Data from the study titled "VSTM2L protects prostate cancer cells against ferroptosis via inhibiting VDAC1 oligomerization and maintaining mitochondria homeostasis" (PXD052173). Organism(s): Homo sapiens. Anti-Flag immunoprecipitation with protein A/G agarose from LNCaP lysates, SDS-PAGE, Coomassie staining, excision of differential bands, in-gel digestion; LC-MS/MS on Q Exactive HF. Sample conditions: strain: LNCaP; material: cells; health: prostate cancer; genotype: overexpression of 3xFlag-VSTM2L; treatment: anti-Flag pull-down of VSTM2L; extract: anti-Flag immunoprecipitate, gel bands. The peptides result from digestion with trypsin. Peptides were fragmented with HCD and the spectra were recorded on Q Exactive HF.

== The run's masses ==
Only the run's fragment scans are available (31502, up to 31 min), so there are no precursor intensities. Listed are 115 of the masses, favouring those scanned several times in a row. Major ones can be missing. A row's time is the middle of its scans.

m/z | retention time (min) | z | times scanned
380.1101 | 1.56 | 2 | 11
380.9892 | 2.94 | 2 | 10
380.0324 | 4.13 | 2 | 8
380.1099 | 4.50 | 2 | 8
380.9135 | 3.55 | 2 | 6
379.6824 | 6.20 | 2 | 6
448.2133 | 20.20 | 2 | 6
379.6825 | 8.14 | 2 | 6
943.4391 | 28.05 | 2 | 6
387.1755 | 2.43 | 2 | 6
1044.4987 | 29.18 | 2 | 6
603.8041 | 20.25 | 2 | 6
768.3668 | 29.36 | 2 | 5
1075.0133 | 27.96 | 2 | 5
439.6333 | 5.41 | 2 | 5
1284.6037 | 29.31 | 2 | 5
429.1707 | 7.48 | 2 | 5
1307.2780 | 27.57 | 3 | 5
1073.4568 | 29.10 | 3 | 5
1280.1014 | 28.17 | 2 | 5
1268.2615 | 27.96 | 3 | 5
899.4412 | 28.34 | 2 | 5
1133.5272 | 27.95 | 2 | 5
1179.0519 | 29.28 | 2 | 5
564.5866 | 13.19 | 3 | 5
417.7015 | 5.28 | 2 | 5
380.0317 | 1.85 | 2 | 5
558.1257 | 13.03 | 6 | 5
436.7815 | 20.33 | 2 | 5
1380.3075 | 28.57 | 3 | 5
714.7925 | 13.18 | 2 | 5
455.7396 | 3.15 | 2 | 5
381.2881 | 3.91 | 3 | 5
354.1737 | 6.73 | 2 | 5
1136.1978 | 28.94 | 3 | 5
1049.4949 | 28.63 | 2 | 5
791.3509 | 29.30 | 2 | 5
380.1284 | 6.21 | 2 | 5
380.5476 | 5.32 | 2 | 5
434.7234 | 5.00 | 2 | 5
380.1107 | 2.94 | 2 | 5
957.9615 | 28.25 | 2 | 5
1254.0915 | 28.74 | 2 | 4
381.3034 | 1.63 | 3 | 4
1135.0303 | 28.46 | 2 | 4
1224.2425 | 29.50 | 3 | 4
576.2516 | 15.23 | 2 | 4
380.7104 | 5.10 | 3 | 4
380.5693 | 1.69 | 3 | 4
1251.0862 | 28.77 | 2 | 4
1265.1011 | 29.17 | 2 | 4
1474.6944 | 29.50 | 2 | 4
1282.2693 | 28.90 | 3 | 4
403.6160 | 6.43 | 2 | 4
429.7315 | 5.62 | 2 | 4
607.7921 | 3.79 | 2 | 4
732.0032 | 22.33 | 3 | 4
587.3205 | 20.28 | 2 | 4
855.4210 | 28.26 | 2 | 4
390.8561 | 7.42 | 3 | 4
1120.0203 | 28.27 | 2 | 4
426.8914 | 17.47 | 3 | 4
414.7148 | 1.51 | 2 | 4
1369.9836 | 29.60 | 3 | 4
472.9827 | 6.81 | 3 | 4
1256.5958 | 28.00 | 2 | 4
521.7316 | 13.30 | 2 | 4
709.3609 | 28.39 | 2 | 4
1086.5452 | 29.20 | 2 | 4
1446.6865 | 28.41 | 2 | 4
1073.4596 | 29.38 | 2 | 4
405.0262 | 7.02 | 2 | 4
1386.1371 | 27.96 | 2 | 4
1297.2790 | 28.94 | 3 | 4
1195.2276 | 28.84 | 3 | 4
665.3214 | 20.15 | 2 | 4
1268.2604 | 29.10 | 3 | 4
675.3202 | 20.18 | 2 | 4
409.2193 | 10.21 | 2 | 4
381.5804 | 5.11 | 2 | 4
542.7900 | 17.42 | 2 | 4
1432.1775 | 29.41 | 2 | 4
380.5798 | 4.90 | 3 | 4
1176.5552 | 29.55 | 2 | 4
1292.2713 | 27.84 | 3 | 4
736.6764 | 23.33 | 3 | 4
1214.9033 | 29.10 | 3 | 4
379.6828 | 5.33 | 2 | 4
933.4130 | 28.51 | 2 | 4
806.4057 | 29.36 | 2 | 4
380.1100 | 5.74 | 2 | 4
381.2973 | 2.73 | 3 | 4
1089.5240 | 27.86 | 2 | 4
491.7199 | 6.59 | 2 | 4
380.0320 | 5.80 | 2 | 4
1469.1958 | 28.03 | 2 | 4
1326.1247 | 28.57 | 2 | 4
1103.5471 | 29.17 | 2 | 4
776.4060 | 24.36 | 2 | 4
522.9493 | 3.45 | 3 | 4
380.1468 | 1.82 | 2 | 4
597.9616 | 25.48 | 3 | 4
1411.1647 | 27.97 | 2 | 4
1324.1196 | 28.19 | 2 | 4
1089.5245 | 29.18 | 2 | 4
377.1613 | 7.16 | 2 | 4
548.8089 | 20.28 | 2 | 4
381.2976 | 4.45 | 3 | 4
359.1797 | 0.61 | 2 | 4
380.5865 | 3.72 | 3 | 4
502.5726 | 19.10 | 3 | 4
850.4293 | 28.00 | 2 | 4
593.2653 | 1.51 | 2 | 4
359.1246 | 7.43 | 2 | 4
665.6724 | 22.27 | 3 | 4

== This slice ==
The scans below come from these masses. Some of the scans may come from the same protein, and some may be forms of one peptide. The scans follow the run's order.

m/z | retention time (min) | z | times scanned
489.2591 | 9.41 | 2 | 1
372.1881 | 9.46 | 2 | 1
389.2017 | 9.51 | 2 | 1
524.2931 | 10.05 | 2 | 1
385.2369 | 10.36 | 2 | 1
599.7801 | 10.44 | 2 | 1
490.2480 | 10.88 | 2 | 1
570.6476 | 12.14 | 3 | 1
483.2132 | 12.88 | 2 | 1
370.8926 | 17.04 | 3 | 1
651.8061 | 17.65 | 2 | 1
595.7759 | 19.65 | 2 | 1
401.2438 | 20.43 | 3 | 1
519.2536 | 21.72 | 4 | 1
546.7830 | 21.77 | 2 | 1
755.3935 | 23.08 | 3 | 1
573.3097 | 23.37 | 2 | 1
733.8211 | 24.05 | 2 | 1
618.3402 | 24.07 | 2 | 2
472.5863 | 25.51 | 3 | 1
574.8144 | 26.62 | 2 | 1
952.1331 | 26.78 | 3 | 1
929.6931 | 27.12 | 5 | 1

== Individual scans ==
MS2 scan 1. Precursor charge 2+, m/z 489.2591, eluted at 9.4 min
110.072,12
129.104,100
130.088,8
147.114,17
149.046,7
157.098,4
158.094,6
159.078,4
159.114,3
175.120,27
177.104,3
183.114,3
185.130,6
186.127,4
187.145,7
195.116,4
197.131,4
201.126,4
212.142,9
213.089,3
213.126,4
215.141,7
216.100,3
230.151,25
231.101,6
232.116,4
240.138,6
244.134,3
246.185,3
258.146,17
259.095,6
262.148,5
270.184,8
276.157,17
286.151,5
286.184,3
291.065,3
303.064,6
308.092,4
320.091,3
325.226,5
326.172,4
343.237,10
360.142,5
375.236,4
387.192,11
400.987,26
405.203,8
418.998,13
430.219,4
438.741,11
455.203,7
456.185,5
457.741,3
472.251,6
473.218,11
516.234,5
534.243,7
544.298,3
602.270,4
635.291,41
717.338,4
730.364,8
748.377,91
Likeliest peptide: TKLTEEEK 99%
Annotated peaks:
| m/z | ion |
|---|---|
| 147.114 | y1 |
| 276.157 | y2 |
| 405.203 | y3 |
| 534.243 | y4 |
| 635.291 | y5 |
| 748.377 | y6 |
| 438.741 | y7 2+ |
| 230.151 | b2 |
| 343.237 | b3 |
| 129.104 | y1-H2O |
| 130.088 | y1-NH3 |
| 258.146 | y2-H2O |
| 387.192 | y3-H2O |
| 516.234 | y4-H2O |
| 730.364 | y6-H2O |
| 430.219 | y7-NH3 2+ |
| 212.142 | b2-H2O |
| 213.126 | b2-NH3 |
| 325.226 | b3-H2O |
| 187.145 | internal LT-CO |
| 197.131 | internal LT-H2O |
| 213.089 | internal TE-H2O |
| 215.141 | internal LT |
| 231.101 | internal TE |
| 259.095 | internal EE |
| 360.142 | internal TEE |

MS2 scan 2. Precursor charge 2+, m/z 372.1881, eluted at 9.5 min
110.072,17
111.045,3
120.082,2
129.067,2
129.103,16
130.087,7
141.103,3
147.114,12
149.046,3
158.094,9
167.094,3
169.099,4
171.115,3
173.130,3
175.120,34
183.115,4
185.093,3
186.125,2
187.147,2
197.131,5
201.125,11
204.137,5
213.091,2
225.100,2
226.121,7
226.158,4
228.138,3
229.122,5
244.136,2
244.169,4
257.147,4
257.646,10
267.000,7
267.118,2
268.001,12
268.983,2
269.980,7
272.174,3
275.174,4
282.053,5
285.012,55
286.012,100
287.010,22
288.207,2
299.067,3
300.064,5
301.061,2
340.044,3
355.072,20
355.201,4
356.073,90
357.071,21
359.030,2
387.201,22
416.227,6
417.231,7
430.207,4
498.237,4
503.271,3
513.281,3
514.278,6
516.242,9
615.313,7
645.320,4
Likeliest peptide: GAVEPDR 85%
Annotated peaks:
| m/z | ion |
|---|---|
| 175.120 | y1 |
| 387.201 | y3 |
| 516.242 | y4 |
| 615.313 | y5 |
| 129.067 | b2 |
| 228.138 | b3 |
| 158.094 | y1-NH3 |
| 498.237 | y4-H2O |

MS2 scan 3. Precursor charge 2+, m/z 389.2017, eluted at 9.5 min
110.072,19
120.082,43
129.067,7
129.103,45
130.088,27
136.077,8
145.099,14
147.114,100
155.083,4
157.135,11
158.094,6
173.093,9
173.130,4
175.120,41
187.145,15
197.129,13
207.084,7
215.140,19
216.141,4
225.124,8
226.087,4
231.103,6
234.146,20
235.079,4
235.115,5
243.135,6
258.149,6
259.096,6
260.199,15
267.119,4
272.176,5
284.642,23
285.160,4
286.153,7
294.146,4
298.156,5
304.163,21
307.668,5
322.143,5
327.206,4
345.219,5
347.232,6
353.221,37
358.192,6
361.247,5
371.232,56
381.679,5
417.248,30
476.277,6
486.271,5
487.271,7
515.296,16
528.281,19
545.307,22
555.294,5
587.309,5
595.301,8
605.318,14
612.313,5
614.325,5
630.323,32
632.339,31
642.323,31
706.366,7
Likeliest peptide: ATEEISK 99%
Annotated peaks:
| m/z | ion |
|---|---|
| 147.114 | y1 |
| 234.146 | y2 |
| 347.232 | y3 |
| 476.277 | y4 |
| 605.318 | y5 |
| 706.366 | y6 |
| 173.093 | b2 |
| 129.103 | y1-H2O |
| 130.088 | y1-NH3 |
| 587.309 | y5-H2O |
| 155.083 | b2-H2O |
| 145.099 | a2 |

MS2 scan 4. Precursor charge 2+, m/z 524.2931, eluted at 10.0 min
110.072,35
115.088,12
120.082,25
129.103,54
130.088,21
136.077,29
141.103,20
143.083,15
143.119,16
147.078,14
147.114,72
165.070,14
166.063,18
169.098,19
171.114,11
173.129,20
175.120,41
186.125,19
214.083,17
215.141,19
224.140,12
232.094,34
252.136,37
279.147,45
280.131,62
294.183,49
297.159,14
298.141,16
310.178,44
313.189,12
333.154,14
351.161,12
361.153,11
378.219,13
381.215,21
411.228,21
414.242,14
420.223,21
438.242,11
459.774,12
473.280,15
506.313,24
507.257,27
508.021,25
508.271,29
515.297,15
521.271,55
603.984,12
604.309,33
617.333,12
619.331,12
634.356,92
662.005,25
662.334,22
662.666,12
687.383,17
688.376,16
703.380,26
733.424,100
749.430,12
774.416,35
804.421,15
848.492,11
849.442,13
Likeliest peptide: QIGKM(ox)LNAR as its M+1 isotope 30%
Annotated peaks:
| m/z | ion |
|---|---|
| 175.120 | y1 |
| 473.280 | y4 |
| 687.383 | b6 |
| 224.140 | b2-H2O |

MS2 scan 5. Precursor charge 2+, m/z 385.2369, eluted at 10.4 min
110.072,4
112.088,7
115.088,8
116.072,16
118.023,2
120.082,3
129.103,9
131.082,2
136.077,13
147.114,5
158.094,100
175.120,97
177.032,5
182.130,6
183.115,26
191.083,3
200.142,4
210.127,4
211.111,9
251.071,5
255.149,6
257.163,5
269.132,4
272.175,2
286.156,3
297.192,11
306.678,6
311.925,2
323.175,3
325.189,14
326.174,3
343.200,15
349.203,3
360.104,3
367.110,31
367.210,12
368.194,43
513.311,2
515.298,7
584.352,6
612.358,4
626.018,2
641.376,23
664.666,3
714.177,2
Likeliest peptide: KGAQLPR 95%
Annotated peaks:
| m/z | ion |
|---|---|
| 175.120 | y1 |
| 272.175 | y2 |
| 513.311 | y4 |
| 584.352 | y5 |
| 641.376 | y6 |
| 257.163 | b3 |
| 158.094 | y1-NH3 |
| 255.149 | y2-NH3 |
| 367.210 | b4-H2O |
| 368.194 | b4-NH3 |
| 112.088 | immonium R-NH3 |

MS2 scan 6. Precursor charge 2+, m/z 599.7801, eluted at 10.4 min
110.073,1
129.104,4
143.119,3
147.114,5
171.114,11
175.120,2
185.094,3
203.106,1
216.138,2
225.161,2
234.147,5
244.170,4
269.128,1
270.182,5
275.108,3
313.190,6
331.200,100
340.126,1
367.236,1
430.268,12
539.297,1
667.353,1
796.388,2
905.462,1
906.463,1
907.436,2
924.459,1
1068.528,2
Likeliest peptide: (fo)-VM(ox)QEQGTHPK 40%
Annotated peaks:
| m/z | ion |
|---|---|
| 147.114 | y1 |
| 244.170 | y2 |
| 539.297 | y5 |
| 667.353 | y6 |
| 796.388 | y7 |
| 924.459 | y8 |
| 275.108 | b2 |
| 129.104 | y1-H2O |
| 906.463 | y8-H2O |
| 907.436 | y8-NH3 |
| 110.073 | immonium H |

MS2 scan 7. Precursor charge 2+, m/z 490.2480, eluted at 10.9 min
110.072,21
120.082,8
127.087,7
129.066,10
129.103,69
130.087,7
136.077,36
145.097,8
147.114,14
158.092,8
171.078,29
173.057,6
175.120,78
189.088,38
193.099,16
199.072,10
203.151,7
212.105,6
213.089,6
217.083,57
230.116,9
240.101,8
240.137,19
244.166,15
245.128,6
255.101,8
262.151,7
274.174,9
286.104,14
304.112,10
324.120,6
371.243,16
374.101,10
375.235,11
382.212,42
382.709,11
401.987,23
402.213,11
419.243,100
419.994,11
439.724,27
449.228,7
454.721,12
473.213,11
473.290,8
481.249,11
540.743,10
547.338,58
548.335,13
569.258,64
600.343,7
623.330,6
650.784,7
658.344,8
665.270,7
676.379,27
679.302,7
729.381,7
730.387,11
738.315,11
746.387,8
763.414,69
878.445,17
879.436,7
Likeliest peptide: TDSEKPFR 99%
Annotated peaks:
| m/z | ion |
|---|---|
| 175.120 | y1 |
| 419.243 | y3 |
| 547.338 | y4 |
| 274.174 | y4 2+ |
| 676.379 | y5 |
| 763.414 | y6 |
| 382.212 | y6 2+ |
| 878.445 | y7 |
| 439.724 | y7 2+ |
| 217.083 | b2 |
| 304.112 | b3 |
| 158.092 | y1-NH3 |
| 402.213 | y3-NH3 |
| 746.387 | y6-NH3 |
| 199.072 | b2-H2O |
| 286.104 | b3-H2O |
| 189.088 | a2 |
| 245.128 | internal PF |
| 120.082 | immonium F |

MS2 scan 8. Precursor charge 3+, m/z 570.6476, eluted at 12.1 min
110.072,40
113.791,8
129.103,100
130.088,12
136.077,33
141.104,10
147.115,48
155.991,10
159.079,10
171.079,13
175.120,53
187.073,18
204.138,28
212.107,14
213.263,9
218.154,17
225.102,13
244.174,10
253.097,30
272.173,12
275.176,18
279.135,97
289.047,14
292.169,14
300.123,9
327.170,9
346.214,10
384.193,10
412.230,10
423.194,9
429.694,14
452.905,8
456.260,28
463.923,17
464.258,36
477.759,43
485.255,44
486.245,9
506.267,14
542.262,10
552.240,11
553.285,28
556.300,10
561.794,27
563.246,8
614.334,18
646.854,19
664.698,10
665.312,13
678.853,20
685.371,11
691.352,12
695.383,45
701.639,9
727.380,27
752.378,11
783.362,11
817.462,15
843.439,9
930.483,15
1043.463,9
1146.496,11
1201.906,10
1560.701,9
Likeliest peptide: KKPPM(ox)NSMR(me2)GGLPPR 25%; KKPPMNSM(ox)R(me2)GGLPPR 10%
Positional isomers that this scan does not fully resolve.
Annotated peaks (best match):
| m/z | ion |
|---|---|
| 175.120 | y1 |
| 272.173 | y2 |
| 678.853 | y12 2+ |
| 452.905 | y12 3+ |
| 727.380 | y13 2+ |
| 485.255 | y13 3+ |
| 129.103 | b2 2+ |
| 646.854 | y12-CH4SO 2+ |
| 695.383 | y13-CH4SO 2+ |

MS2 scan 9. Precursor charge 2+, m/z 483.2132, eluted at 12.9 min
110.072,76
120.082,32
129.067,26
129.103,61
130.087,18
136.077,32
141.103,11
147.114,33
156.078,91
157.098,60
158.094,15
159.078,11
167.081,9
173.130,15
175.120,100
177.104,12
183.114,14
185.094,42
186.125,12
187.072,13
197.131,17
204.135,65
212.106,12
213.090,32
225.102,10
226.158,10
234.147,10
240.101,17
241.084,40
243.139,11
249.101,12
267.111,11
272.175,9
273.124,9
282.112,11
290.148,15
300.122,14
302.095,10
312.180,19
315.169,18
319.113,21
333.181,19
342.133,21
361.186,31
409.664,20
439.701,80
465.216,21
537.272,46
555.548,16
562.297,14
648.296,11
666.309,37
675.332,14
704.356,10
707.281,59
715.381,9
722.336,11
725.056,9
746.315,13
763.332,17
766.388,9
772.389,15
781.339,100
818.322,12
Likeliest peptide: SPDEGFEGK 99%
Annotated peaks:
| m/z | ion |
|---|---|
| 147.114 | y1 |
| 204.135 | y2 |
| 333.181 | y3 |
| 537.272 | y5 |
| 666.309 | y6 |
| 781.339 | y7 |
| 439.701 | y8 2+ |
| 185.094 | b2 |
| 300.122 | b3 |
| 129.103 | y1-H2O |
| 130.087 | y1-NH3 |
| 186.125 | y2-H2O |
| 315.169 | y3-H2O |
| 648.296 | y6-H2O |
| 763.332 | y7-H2O |
| 167.081 | b2-H2O |
| 282.112 | b3-H2O |
| 157.098 | a2 |
| 342.133 | internal PDE |
| 120.082 | immonium F |

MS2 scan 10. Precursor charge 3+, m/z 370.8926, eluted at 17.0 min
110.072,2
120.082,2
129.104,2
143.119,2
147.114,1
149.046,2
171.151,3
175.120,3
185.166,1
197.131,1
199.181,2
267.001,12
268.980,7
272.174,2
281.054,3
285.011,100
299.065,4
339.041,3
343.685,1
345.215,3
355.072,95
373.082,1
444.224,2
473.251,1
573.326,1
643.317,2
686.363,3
Likeliest peptide: no confident match

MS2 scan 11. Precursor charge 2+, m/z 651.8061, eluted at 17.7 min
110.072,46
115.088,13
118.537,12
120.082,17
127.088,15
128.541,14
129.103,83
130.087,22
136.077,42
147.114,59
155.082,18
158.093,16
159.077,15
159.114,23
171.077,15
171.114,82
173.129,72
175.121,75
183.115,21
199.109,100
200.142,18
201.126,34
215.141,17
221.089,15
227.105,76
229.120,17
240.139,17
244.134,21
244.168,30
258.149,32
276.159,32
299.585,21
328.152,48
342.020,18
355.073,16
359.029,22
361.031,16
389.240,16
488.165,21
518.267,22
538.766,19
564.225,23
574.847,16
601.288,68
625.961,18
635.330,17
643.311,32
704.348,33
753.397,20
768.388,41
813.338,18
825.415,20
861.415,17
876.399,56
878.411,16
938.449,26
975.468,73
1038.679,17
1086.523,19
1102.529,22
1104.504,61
Likeliest peptide: TPEVD(cam)DEALEK 70%
Annotated peaks:
| m/z | ion |
|---|---|
| 147.114 | y1 |
| 276.159 | y2 |
| 389.240 | y3 |
| 704.348 | y6 |
| 876.399 | y7 |
| 975.468 | y8 |
| 1104.504 | y9 |
| 601.288 | y10 2+ |
| 199.109 | b2 |
| 328.152 | b3 |
| 129.103 | y1-H2O |
| 130.087 | y1-NH3 |
| 258.149 | y2-H2O |
| 171.114 | a2 |
| 488.165 | internal D(cam)DEA |

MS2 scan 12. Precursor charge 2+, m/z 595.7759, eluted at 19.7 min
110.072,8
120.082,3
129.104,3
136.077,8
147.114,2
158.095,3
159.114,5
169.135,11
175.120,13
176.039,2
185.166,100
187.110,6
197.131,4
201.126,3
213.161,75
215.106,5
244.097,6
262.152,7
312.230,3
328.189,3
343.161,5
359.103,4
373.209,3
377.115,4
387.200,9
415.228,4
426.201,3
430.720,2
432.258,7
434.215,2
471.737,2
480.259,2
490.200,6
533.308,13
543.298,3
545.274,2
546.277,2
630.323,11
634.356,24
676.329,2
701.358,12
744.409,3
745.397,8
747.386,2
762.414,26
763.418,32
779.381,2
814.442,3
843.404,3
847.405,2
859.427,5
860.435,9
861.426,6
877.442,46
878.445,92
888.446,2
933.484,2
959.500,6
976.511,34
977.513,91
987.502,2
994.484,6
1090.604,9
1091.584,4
Likeliest peptide: (fo)-M(ox)SNLASGVPDR 35%
Annotated peaks:
| m/z | ion |
|---|---|
| 175.120 | y1 |
| 387.200 | y3 |
| 543.298 | y5 |
| 630.323 | y6 |
| 701.358 | y7 |
| 814.442 | y8 |
| 176.039 | b1 |
| 377.115 | b3 |
| 490.200 | b4 |
| 158.095 | y1-NH3 |
| 359.103 | b3-H2O |
| 426.201 | b4-CH4SO |

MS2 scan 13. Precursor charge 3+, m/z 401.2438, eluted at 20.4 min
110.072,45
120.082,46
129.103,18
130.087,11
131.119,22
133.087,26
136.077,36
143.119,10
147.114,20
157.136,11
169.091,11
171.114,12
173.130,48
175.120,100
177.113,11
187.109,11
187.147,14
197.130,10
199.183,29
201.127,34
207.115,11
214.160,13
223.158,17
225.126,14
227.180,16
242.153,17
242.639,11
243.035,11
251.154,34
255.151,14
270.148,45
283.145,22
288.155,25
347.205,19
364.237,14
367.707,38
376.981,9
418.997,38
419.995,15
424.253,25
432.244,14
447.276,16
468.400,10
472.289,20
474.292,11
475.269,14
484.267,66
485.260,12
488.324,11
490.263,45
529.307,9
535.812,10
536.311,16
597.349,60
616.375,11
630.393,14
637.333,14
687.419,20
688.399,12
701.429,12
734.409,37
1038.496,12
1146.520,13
Likeliest peptide: LQILHIHTAR 99%
Annotated peaks:
| m/z | ion |
|---|---|
| 175.120 | y1 |
| 347.205 | y3 |
| 484.267 | y4 |
| 242.639 | y4 2+ |
| 597.349 | y5 |
| 734.409 | y6 |
| 367.707 | y6 2+ |
| 424.253 | y7 2+ |
| 242.153 | b2 |
| 472.289 | y8-NH3 2+ |
| 535.812 | y9-H2O 2+ |
| 536.311 | y9-NH3 2+ |
| 225.126 | b2-NH3 |
| 701.429 | b6-NH3 |
| 214.160 | a2 |
| 364.237 | internal ILH |
| 110.072 | immonium H |

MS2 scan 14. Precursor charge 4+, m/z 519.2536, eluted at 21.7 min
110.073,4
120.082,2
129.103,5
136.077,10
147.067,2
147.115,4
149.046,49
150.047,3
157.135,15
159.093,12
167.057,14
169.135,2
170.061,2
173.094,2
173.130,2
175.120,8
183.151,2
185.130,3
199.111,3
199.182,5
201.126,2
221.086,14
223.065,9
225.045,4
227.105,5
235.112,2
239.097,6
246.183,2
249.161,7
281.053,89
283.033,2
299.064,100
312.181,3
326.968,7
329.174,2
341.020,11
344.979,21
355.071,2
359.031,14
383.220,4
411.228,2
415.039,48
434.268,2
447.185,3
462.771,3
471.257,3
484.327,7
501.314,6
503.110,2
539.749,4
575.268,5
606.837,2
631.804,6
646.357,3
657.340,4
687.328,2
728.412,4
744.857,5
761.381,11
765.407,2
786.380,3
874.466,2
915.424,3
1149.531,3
Likeliest peptide: AIWSQPELAYEEHHAHR 99%
Annotated peaks:
| m/z | ion |
|---|---|
| 175.120 | y1 |
| 312.181 | y2 |
| 383.220 | y3 |
| 657.340 | y5 |
| 329.174 | y5 2+ |
| 786.380 | y6 |
| 915.424 | y7 |
| 539.749 | y8 2+ |
| 1149.531 | y9 |
| 575.268 | y9 2+ |
| 631.804 | y10 2+ |
| 744.857 | y12 2+ |
| 185.130 | b2 |
| 687.328 | y11-H2O 2+ |
| 157.135 | a2 |
| 110.073 | immonium H |
| 136.077 | immonium Y |
| 159.093 | immonium W |

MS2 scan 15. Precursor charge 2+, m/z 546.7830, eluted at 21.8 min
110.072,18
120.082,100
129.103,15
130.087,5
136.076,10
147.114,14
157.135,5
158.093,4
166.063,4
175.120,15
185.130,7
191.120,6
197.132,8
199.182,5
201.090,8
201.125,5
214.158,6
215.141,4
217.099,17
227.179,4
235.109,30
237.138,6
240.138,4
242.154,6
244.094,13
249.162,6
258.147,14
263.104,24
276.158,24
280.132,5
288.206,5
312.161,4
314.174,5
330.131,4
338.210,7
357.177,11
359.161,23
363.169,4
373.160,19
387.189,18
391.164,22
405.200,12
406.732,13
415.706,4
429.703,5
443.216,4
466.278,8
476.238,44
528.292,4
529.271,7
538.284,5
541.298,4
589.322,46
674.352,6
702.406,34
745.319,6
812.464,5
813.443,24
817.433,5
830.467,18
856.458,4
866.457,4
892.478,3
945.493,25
Likeliest peptide: FDQLLAEEK 99%
Annotated peaks:
| m/z | ion |
|---|---|
| 147.114 | y1 |
| 276.158 | y2 |
| 405.200 | y3 |
| 476.238 | y4 |
| 589.322 | y5 |
| 702.406 | y6 |
| 830.467 | y7 |
| 945.493 | y8 |
| 263.104 | b2 |
| 391.164 | b3 |
| 129.103 | y1-H2O |
| 130.087 | y1-NH3 |
| 258.147 | y2-H2O |
| 387.189 | y3-H2O |
| 812.464 | y7-H2O |
| 813.443 | y7-NH3 |
| 406.732 | y7-H2O 2+ |
| 235.109 | a2 |
| 363.169 | a3 |
| 157.135 | internal LA-CO |
| 185.130 | internal LA |
| 199.182 | internal LL-CO |
| 201.090 | internal AE |
| 214.158 | internal QL-CO |
| 227.179 | internal LL |
| 242.154 | internal QL |
| 244.094 | internal DQ |
| 314.174 | internal LAE |
| 330.131 | internal AEE |
| 357.177 | internal DQL |
| 443.216 | internal LAEE |
| 120.082 | immonium F |

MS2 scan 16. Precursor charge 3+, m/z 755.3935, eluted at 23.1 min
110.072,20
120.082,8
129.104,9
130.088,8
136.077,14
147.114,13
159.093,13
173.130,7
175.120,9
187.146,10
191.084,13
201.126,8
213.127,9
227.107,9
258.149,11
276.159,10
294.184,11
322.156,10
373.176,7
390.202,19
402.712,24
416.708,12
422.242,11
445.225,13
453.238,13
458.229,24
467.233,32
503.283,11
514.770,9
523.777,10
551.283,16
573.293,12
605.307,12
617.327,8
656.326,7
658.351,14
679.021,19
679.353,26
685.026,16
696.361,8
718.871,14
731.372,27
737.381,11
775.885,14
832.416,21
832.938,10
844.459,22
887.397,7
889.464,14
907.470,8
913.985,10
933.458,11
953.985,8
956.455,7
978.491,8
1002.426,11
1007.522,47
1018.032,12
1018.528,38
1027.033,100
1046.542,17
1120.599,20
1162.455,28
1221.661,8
Likeliest peptide: DLEEVK(fo)QKVQPYLDEFQK 25%; DLEEVKQK(fo)VQPYLDEFQK 15%
Positional isomers that this scan does not fully resolve.
Annotated peaks (best match):
| m/z | ion |
|---|---|
| 147.114 | y1 |
| 422.242 | y3 |
| 551.283 | y4 |
| 390.202 | y6 2+ |
| 889.464 | y14 2+ |
| 953.985 | y15 2+ |
| 1018.528 | y16 2+ |
| 679.353 | y16 3+ |
| 129.104 | y1-H2O |
| 130.088 | y1-NH3 |
| 258.149 | y2-NH3 |
| 201.126 | a2 |
| 120.082 | immonium F |
| 136.077 | immonium Y |

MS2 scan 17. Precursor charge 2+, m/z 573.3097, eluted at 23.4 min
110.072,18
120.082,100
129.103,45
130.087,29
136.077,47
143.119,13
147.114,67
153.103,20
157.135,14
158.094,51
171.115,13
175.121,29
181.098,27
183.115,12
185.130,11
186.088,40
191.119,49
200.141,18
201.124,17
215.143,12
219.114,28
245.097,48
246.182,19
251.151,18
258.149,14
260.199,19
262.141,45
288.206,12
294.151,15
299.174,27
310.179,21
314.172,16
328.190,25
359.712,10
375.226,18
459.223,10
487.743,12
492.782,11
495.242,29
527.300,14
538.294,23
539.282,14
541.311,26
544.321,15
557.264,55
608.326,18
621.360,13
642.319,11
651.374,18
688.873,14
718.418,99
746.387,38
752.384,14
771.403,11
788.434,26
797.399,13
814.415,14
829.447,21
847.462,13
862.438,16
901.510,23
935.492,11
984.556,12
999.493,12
Likeliest peptide: PM(ox)IHIYLDK 85%
Annotated peaks:
| m/z | ion |
|---|---|
| 147.114 | y1 |
| 262.141 | y2 |
| 375.226 | y3 |
| 538.294 | y4 |
| 651.374 | y5 |
| 788.434 | y6 |
| 901.510 | y7 |
| 245.097 | b2 |
| 495.242 | b4 |
| 608.326 | b5 |
| 999.493 | b8 |
| 129.103 | y1-H2O |
| 130.087 | y1-NH3 |
| 771.403 | y6-NH3 |
| 984.556 | y8-CH4SO |
| 181.098 | b2-CH4SO |
| 541.311 | prec-CH4SO 2+ |
| 527.300 | internal IHIY |
| 110.072 | immonium H |
| 136.077 | immonium Y |

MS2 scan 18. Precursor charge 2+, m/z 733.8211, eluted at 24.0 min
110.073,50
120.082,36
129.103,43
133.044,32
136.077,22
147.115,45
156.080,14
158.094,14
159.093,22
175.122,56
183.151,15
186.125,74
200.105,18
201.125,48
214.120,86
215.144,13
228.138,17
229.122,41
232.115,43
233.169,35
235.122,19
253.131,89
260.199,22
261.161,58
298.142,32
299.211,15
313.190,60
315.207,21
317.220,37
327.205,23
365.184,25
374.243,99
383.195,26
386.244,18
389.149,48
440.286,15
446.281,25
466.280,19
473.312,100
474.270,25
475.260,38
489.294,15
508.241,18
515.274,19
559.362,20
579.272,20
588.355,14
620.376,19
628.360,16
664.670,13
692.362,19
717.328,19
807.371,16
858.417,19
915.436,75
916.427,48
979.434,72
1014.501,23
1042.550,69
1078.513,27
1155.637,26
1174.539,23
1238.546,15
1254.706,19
Likeliest peptide: VEC(cam)VGDDIAWM(ox)R 99%
Annotated peaks:
| m/z | ion |
|---|---|
| 175.122 | y1 |
| 508.241 | y3 |
| 579.272 | y4 |
| 692.362 | y5 |
| 979.434 | y8 |
| 1078.513 | y9 |
| 1238.546 | y10 |
| 229.122 | b2 |
| 389.149 | b3 |
| 158.094 | y1-NH3 |
| 628.360 | y5-CH4SO |
| 858.417 | y7-CH4SO |
| 1174.539 | y10-CH4SO |
| 201.125 | a2 |
| 133.044 | immonium C(cam) |
| 159.093 | immonium W |
Another precursor seems to contribute: NVVLPTETEVAPAK/2 at m/z 734.41, with y1 147.115, b2 214.120, b3 313.190, y3 315.207, y4 386.244, y10 1042.550, y11 1155.637, y12 1254.706

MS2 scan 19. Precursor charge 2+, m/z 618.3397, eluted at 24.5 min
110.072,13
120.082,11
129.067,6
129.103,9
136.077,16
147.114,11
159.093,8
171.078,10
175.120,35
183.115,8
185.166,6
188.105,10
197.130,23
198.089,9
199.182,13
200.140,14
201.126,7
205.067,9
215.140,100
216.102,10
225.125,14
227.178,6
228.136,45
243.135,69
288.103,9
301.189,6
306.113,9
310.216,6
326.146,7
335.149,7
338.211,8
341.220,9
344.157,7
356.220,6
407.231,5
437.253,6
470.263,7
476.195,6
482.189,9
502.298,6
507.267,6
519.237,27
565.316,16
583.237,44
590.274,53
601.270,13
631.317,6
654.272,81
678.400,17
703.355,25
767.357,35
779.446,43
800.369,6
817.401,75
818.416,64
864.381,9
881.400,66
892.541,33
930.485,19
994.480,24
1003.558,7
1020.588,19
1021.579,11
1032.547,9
Likeliest peptide: NTQLTLQVYR 99%
Annotated peaks:
| m/z | ion |
|---|---|
| 175.120 | y1 |
| 437.253 | y3 |
| 565.316 | y4 |
| 678.400 | y5 |
| 779.446 | y6 |
| 892.541 | y7 |
| 1020.588 | y8 |
| 216.102 | b2 |
| 344.157 | b3 |
| 1003.558 | y8-NH3 |
| 198.089 | b2-H2O |
| 326.146 | b3-H2O |
| 188.105 | a2 |
| 136.077 | immonium Y |

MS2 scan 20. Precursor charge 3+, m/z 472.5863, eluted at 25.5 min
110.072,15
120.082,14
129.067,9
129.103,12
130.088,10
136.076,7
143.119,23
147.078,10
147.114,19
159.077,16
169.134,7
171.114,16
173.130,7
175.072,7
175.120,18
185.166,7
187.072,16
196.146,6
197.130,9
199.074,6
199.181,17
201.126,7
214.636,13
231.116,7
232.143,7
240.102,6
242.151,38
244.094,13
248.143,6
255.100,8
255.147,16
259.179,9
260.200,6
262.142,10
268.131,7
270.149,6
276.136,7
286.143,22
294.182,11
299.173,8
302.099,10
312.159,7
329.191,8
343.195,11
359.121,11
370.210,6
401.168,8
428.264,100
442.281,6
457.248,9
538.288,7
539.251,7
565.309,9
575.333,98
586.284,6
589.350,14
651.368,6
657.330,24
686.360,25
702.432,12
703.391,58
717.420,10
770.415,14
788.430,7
Compared with scan 17, this peptide measures about 270.13 Da heavier. The peaks in common include scan 17's y1, y2, y4, y5 and y6.
Likeliest peptide: TGQPMIHIYLDK 90%
Annotated peaks:
| m/z | ion |
|---|---|
| 147.114 | y1 |
| 262.142 | y2 |
| 538.288 | y4 |
| 651.368 | y5 |
| 788.430 | y6 |
| 565.309 | y9 2+ |
| 159.077 | b2 |
| 129.103 | y1-H2O |
| 130.088 | y1-NH3 |
| 770.415 | y6-H2O |
| 110.072 | immonium H |
| 136.076 | immonium Y |

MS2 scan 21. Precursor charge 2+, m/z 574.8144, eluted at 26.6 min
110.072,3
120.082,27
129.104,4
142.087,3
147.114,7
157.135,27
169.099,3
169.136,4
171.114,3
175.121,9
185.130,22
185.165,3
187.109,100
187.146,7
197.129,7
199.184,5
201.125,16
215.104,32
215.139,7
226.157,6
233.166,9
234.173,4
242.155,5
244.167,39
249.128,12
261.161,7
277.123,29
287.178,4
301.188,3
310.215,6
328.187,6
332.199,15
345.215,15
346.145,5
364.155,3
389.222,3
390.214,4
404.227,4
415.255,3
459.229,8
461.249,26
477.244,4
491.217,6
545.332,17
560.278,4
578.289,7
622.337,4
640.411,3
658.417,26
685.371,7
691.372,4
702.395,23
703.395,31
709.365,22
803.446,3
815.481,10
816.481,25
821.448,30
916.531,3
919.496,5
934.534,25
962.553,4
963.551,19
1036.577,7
Likeliest peptide: DVLM(diox)ISLTPK 90%
Annotated peaks:
| m/z | ion |
|---|---|
| 147.114 | y1 |
| 244.167 | y2 |
| 345.215 | y3 |
| 545.332 | y5 |
| 658.417 | y6 |
| 821.448 | y7 |
| 934.534 | y8 |
| 215.104 | b2 |
| 328.187 | b3 |
| 491.217 | b4 |
| 129.104 | y1-H2O |
| 226.157 | y2-H2O |
| 640.411 | y6-H2O |
| 187.109 | a2 |
| 346.145 | internal M(diox)IS-H2O |
| 364.155 | internal M(diox)IS |
| 415.255 | internal ISLT |

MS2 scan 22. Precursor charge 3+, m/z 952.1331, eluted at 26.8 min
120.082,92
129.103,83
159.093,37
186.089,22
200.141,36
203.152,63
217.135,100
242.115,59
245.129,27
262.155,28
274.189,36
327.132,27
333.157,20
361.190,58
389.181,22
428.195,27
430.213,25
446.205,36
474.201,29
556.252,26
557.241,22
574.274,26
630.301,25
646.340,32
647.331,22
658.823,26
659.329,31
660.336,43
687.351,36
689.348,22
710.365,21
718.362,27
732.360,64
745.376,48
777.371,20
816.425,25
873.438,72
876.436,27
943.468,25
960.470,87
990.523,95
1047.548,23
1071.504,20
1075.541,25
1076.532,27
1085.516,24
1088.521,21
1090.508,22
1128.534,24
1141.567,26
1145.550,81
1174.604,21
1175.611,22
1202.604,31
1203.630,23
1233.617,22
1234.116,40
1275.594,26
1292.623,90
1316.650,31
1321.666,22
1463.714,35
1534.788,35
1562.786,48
Likeliest peptide: SGPFGQLFRPDNFIFGQT(fo)GAGNNWAK 25%
Annotated peaks:
| m/z | ion |
|---|---|
| 689.348 | y6 |
| 1233.617 | y22 2+ |
| 242.115 | b3 |
| 389.181 | b4 |
| 446.205 | b5 |
| 574.274 | b6 |
| 687.351 | b7 |
| 990.523 | b9 |
| 1202.604 | b11 |
| 1316.650 | b12 |
| 658.823 | b12 2+ |
| 1463.714 | b13 |
| 732.360 | b13 2+ |
| 129.103 | y1-H2O |
| 200.141 | y2-H2O |
| 428.195 | b5-H2O |
| 556.252 | b6-H2O |
| 557.241 | b6-NH3 |
| 361.190 | a4 |
| 1174.604 | a11 |
| 186.089 | internal GAG |
| 327.132 | internal PDN |
| 333.157 | internal FGQ |
| 430.213 | internal PFGQ |
| 474.201 | internal PDNF |
| 120.082 | immonium F |
| 159.093 | immonium W |
| 659.329 | b12 2+ 13C |
| 1175.611 | a11 13C |
| 1234.116 | y22 2+ 13C |

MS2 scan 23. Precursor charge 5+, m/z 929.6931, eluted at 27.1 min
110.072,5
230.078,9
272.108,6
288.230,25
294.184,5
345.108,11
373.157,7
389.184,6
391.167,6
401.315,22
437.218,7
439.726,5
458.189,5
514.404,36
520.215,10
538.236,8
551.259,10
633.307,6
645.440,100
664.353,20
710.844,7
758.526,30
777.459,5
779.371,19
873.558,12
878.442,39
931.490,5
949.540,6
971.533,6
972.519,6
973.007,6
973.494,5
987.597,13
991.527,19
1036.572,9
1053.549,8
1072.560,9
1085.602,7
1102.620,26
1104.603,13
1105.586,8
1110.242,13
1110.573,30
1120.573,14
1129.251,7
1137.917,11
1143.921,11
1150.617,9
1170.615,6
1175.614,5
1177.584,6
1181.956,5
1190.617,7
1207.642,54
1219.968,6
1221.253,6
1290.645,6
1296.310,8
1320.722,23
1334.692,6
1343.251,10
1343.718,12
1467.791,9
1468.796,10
Likeliest peptide: no peptide assigned

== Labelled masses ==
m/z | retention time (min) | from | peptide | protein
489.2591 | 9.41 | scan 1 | TKLTEEEK | CSN1S2 of Bos taurus, a contaminant
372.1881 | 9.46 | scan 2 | GAVEPDR | FOLH1 (or a close relative)
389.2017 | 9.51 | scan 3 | ATEEISK | ATAD3B
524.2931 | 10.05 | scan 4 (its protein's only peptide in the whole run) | QIGKM(ox)LNAR as its M+1 isotope (only a guess) | NSF, if the peptide is right (rests on one peptide)
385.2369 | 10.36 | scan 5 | KGAQLPR | PCK2
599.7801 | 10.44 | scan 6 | (fo)-VM(ox)QEQGTHPK (only a guess) | MYH9, if the peptide is right
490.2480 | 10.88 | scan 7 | TDSEKPFR | THRAP3
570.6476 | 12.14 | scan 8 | KKPPM(ox)NSMR(me2)GGLPPR (only a guess) | EWSR1, if the peptide is right
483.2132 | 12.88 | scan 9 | SPDEGFEGK | FOLH1 (or a close relative)
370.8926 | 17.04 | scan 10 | unknown | -
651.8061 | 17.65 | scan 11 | TPEVD(cam)DEALEK (uncertain) | LGB of Bos taurus, a contaminant, if the peptide is right
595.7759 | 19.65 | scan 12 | (fo)-M(ox)SNLASGVPDR (only a guess) | -
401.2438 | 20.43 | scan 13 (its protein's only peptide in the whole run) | LQILHIHTAR | NSF (rests on one peptide)
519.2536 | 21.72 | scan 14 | AIWSQPELAYEEHHAHR | PM20D2
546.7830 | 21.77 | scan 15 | FDQLLAEEK | MYH9 (or a close relative)
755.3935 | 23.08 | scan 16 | DLEEVK(fo)QKVQPYLDEFQK (only a guess) | APOA1 of Bos taurus, a contaminant, if the peptide is right
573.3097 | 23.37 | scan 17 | PM(ox)IHIYLDK | EWSR1
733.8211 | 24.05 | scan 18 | VEC(cam)VGDDIAWM(ox)R | PCK2
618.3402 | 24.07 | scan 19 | NTQLTLQVYR | TRIM14
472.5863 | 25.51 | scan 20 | TGQPMIHIYLDK | EWSR1
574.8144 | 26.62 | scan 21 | DVLM(diox)ISLTPK | -
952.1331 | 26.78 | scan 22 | SGPFGQLFRPDNFIFGQT(fo)GAGNNWAK (only a guess) | TUBB6, if the peptide is right
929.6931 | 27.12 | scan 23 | unknown | -

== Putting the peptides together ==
- Scans 2 and 9: 2 peptides of Glutamate carboxypeptidase 2 (FOLH1, Q04609). These scans cover residues 364-370 and 483-491 of its 750 residues. Each could also come from a close relative.
- Scans 5 and 18: 2 peptides of Phosphoenolpyruvate carboxykinase [GTP], mitochondrial (PCK2, Q16822). These scans cover residues 323-334 and 522-528 of its 640 residues.
- Scans 17 and 20: 2 peptides of RNA-binding protein EWS (EWSR1, Q01844). These scans cover residues 393-404 of its 656 residues. Scan 8 may belong here too.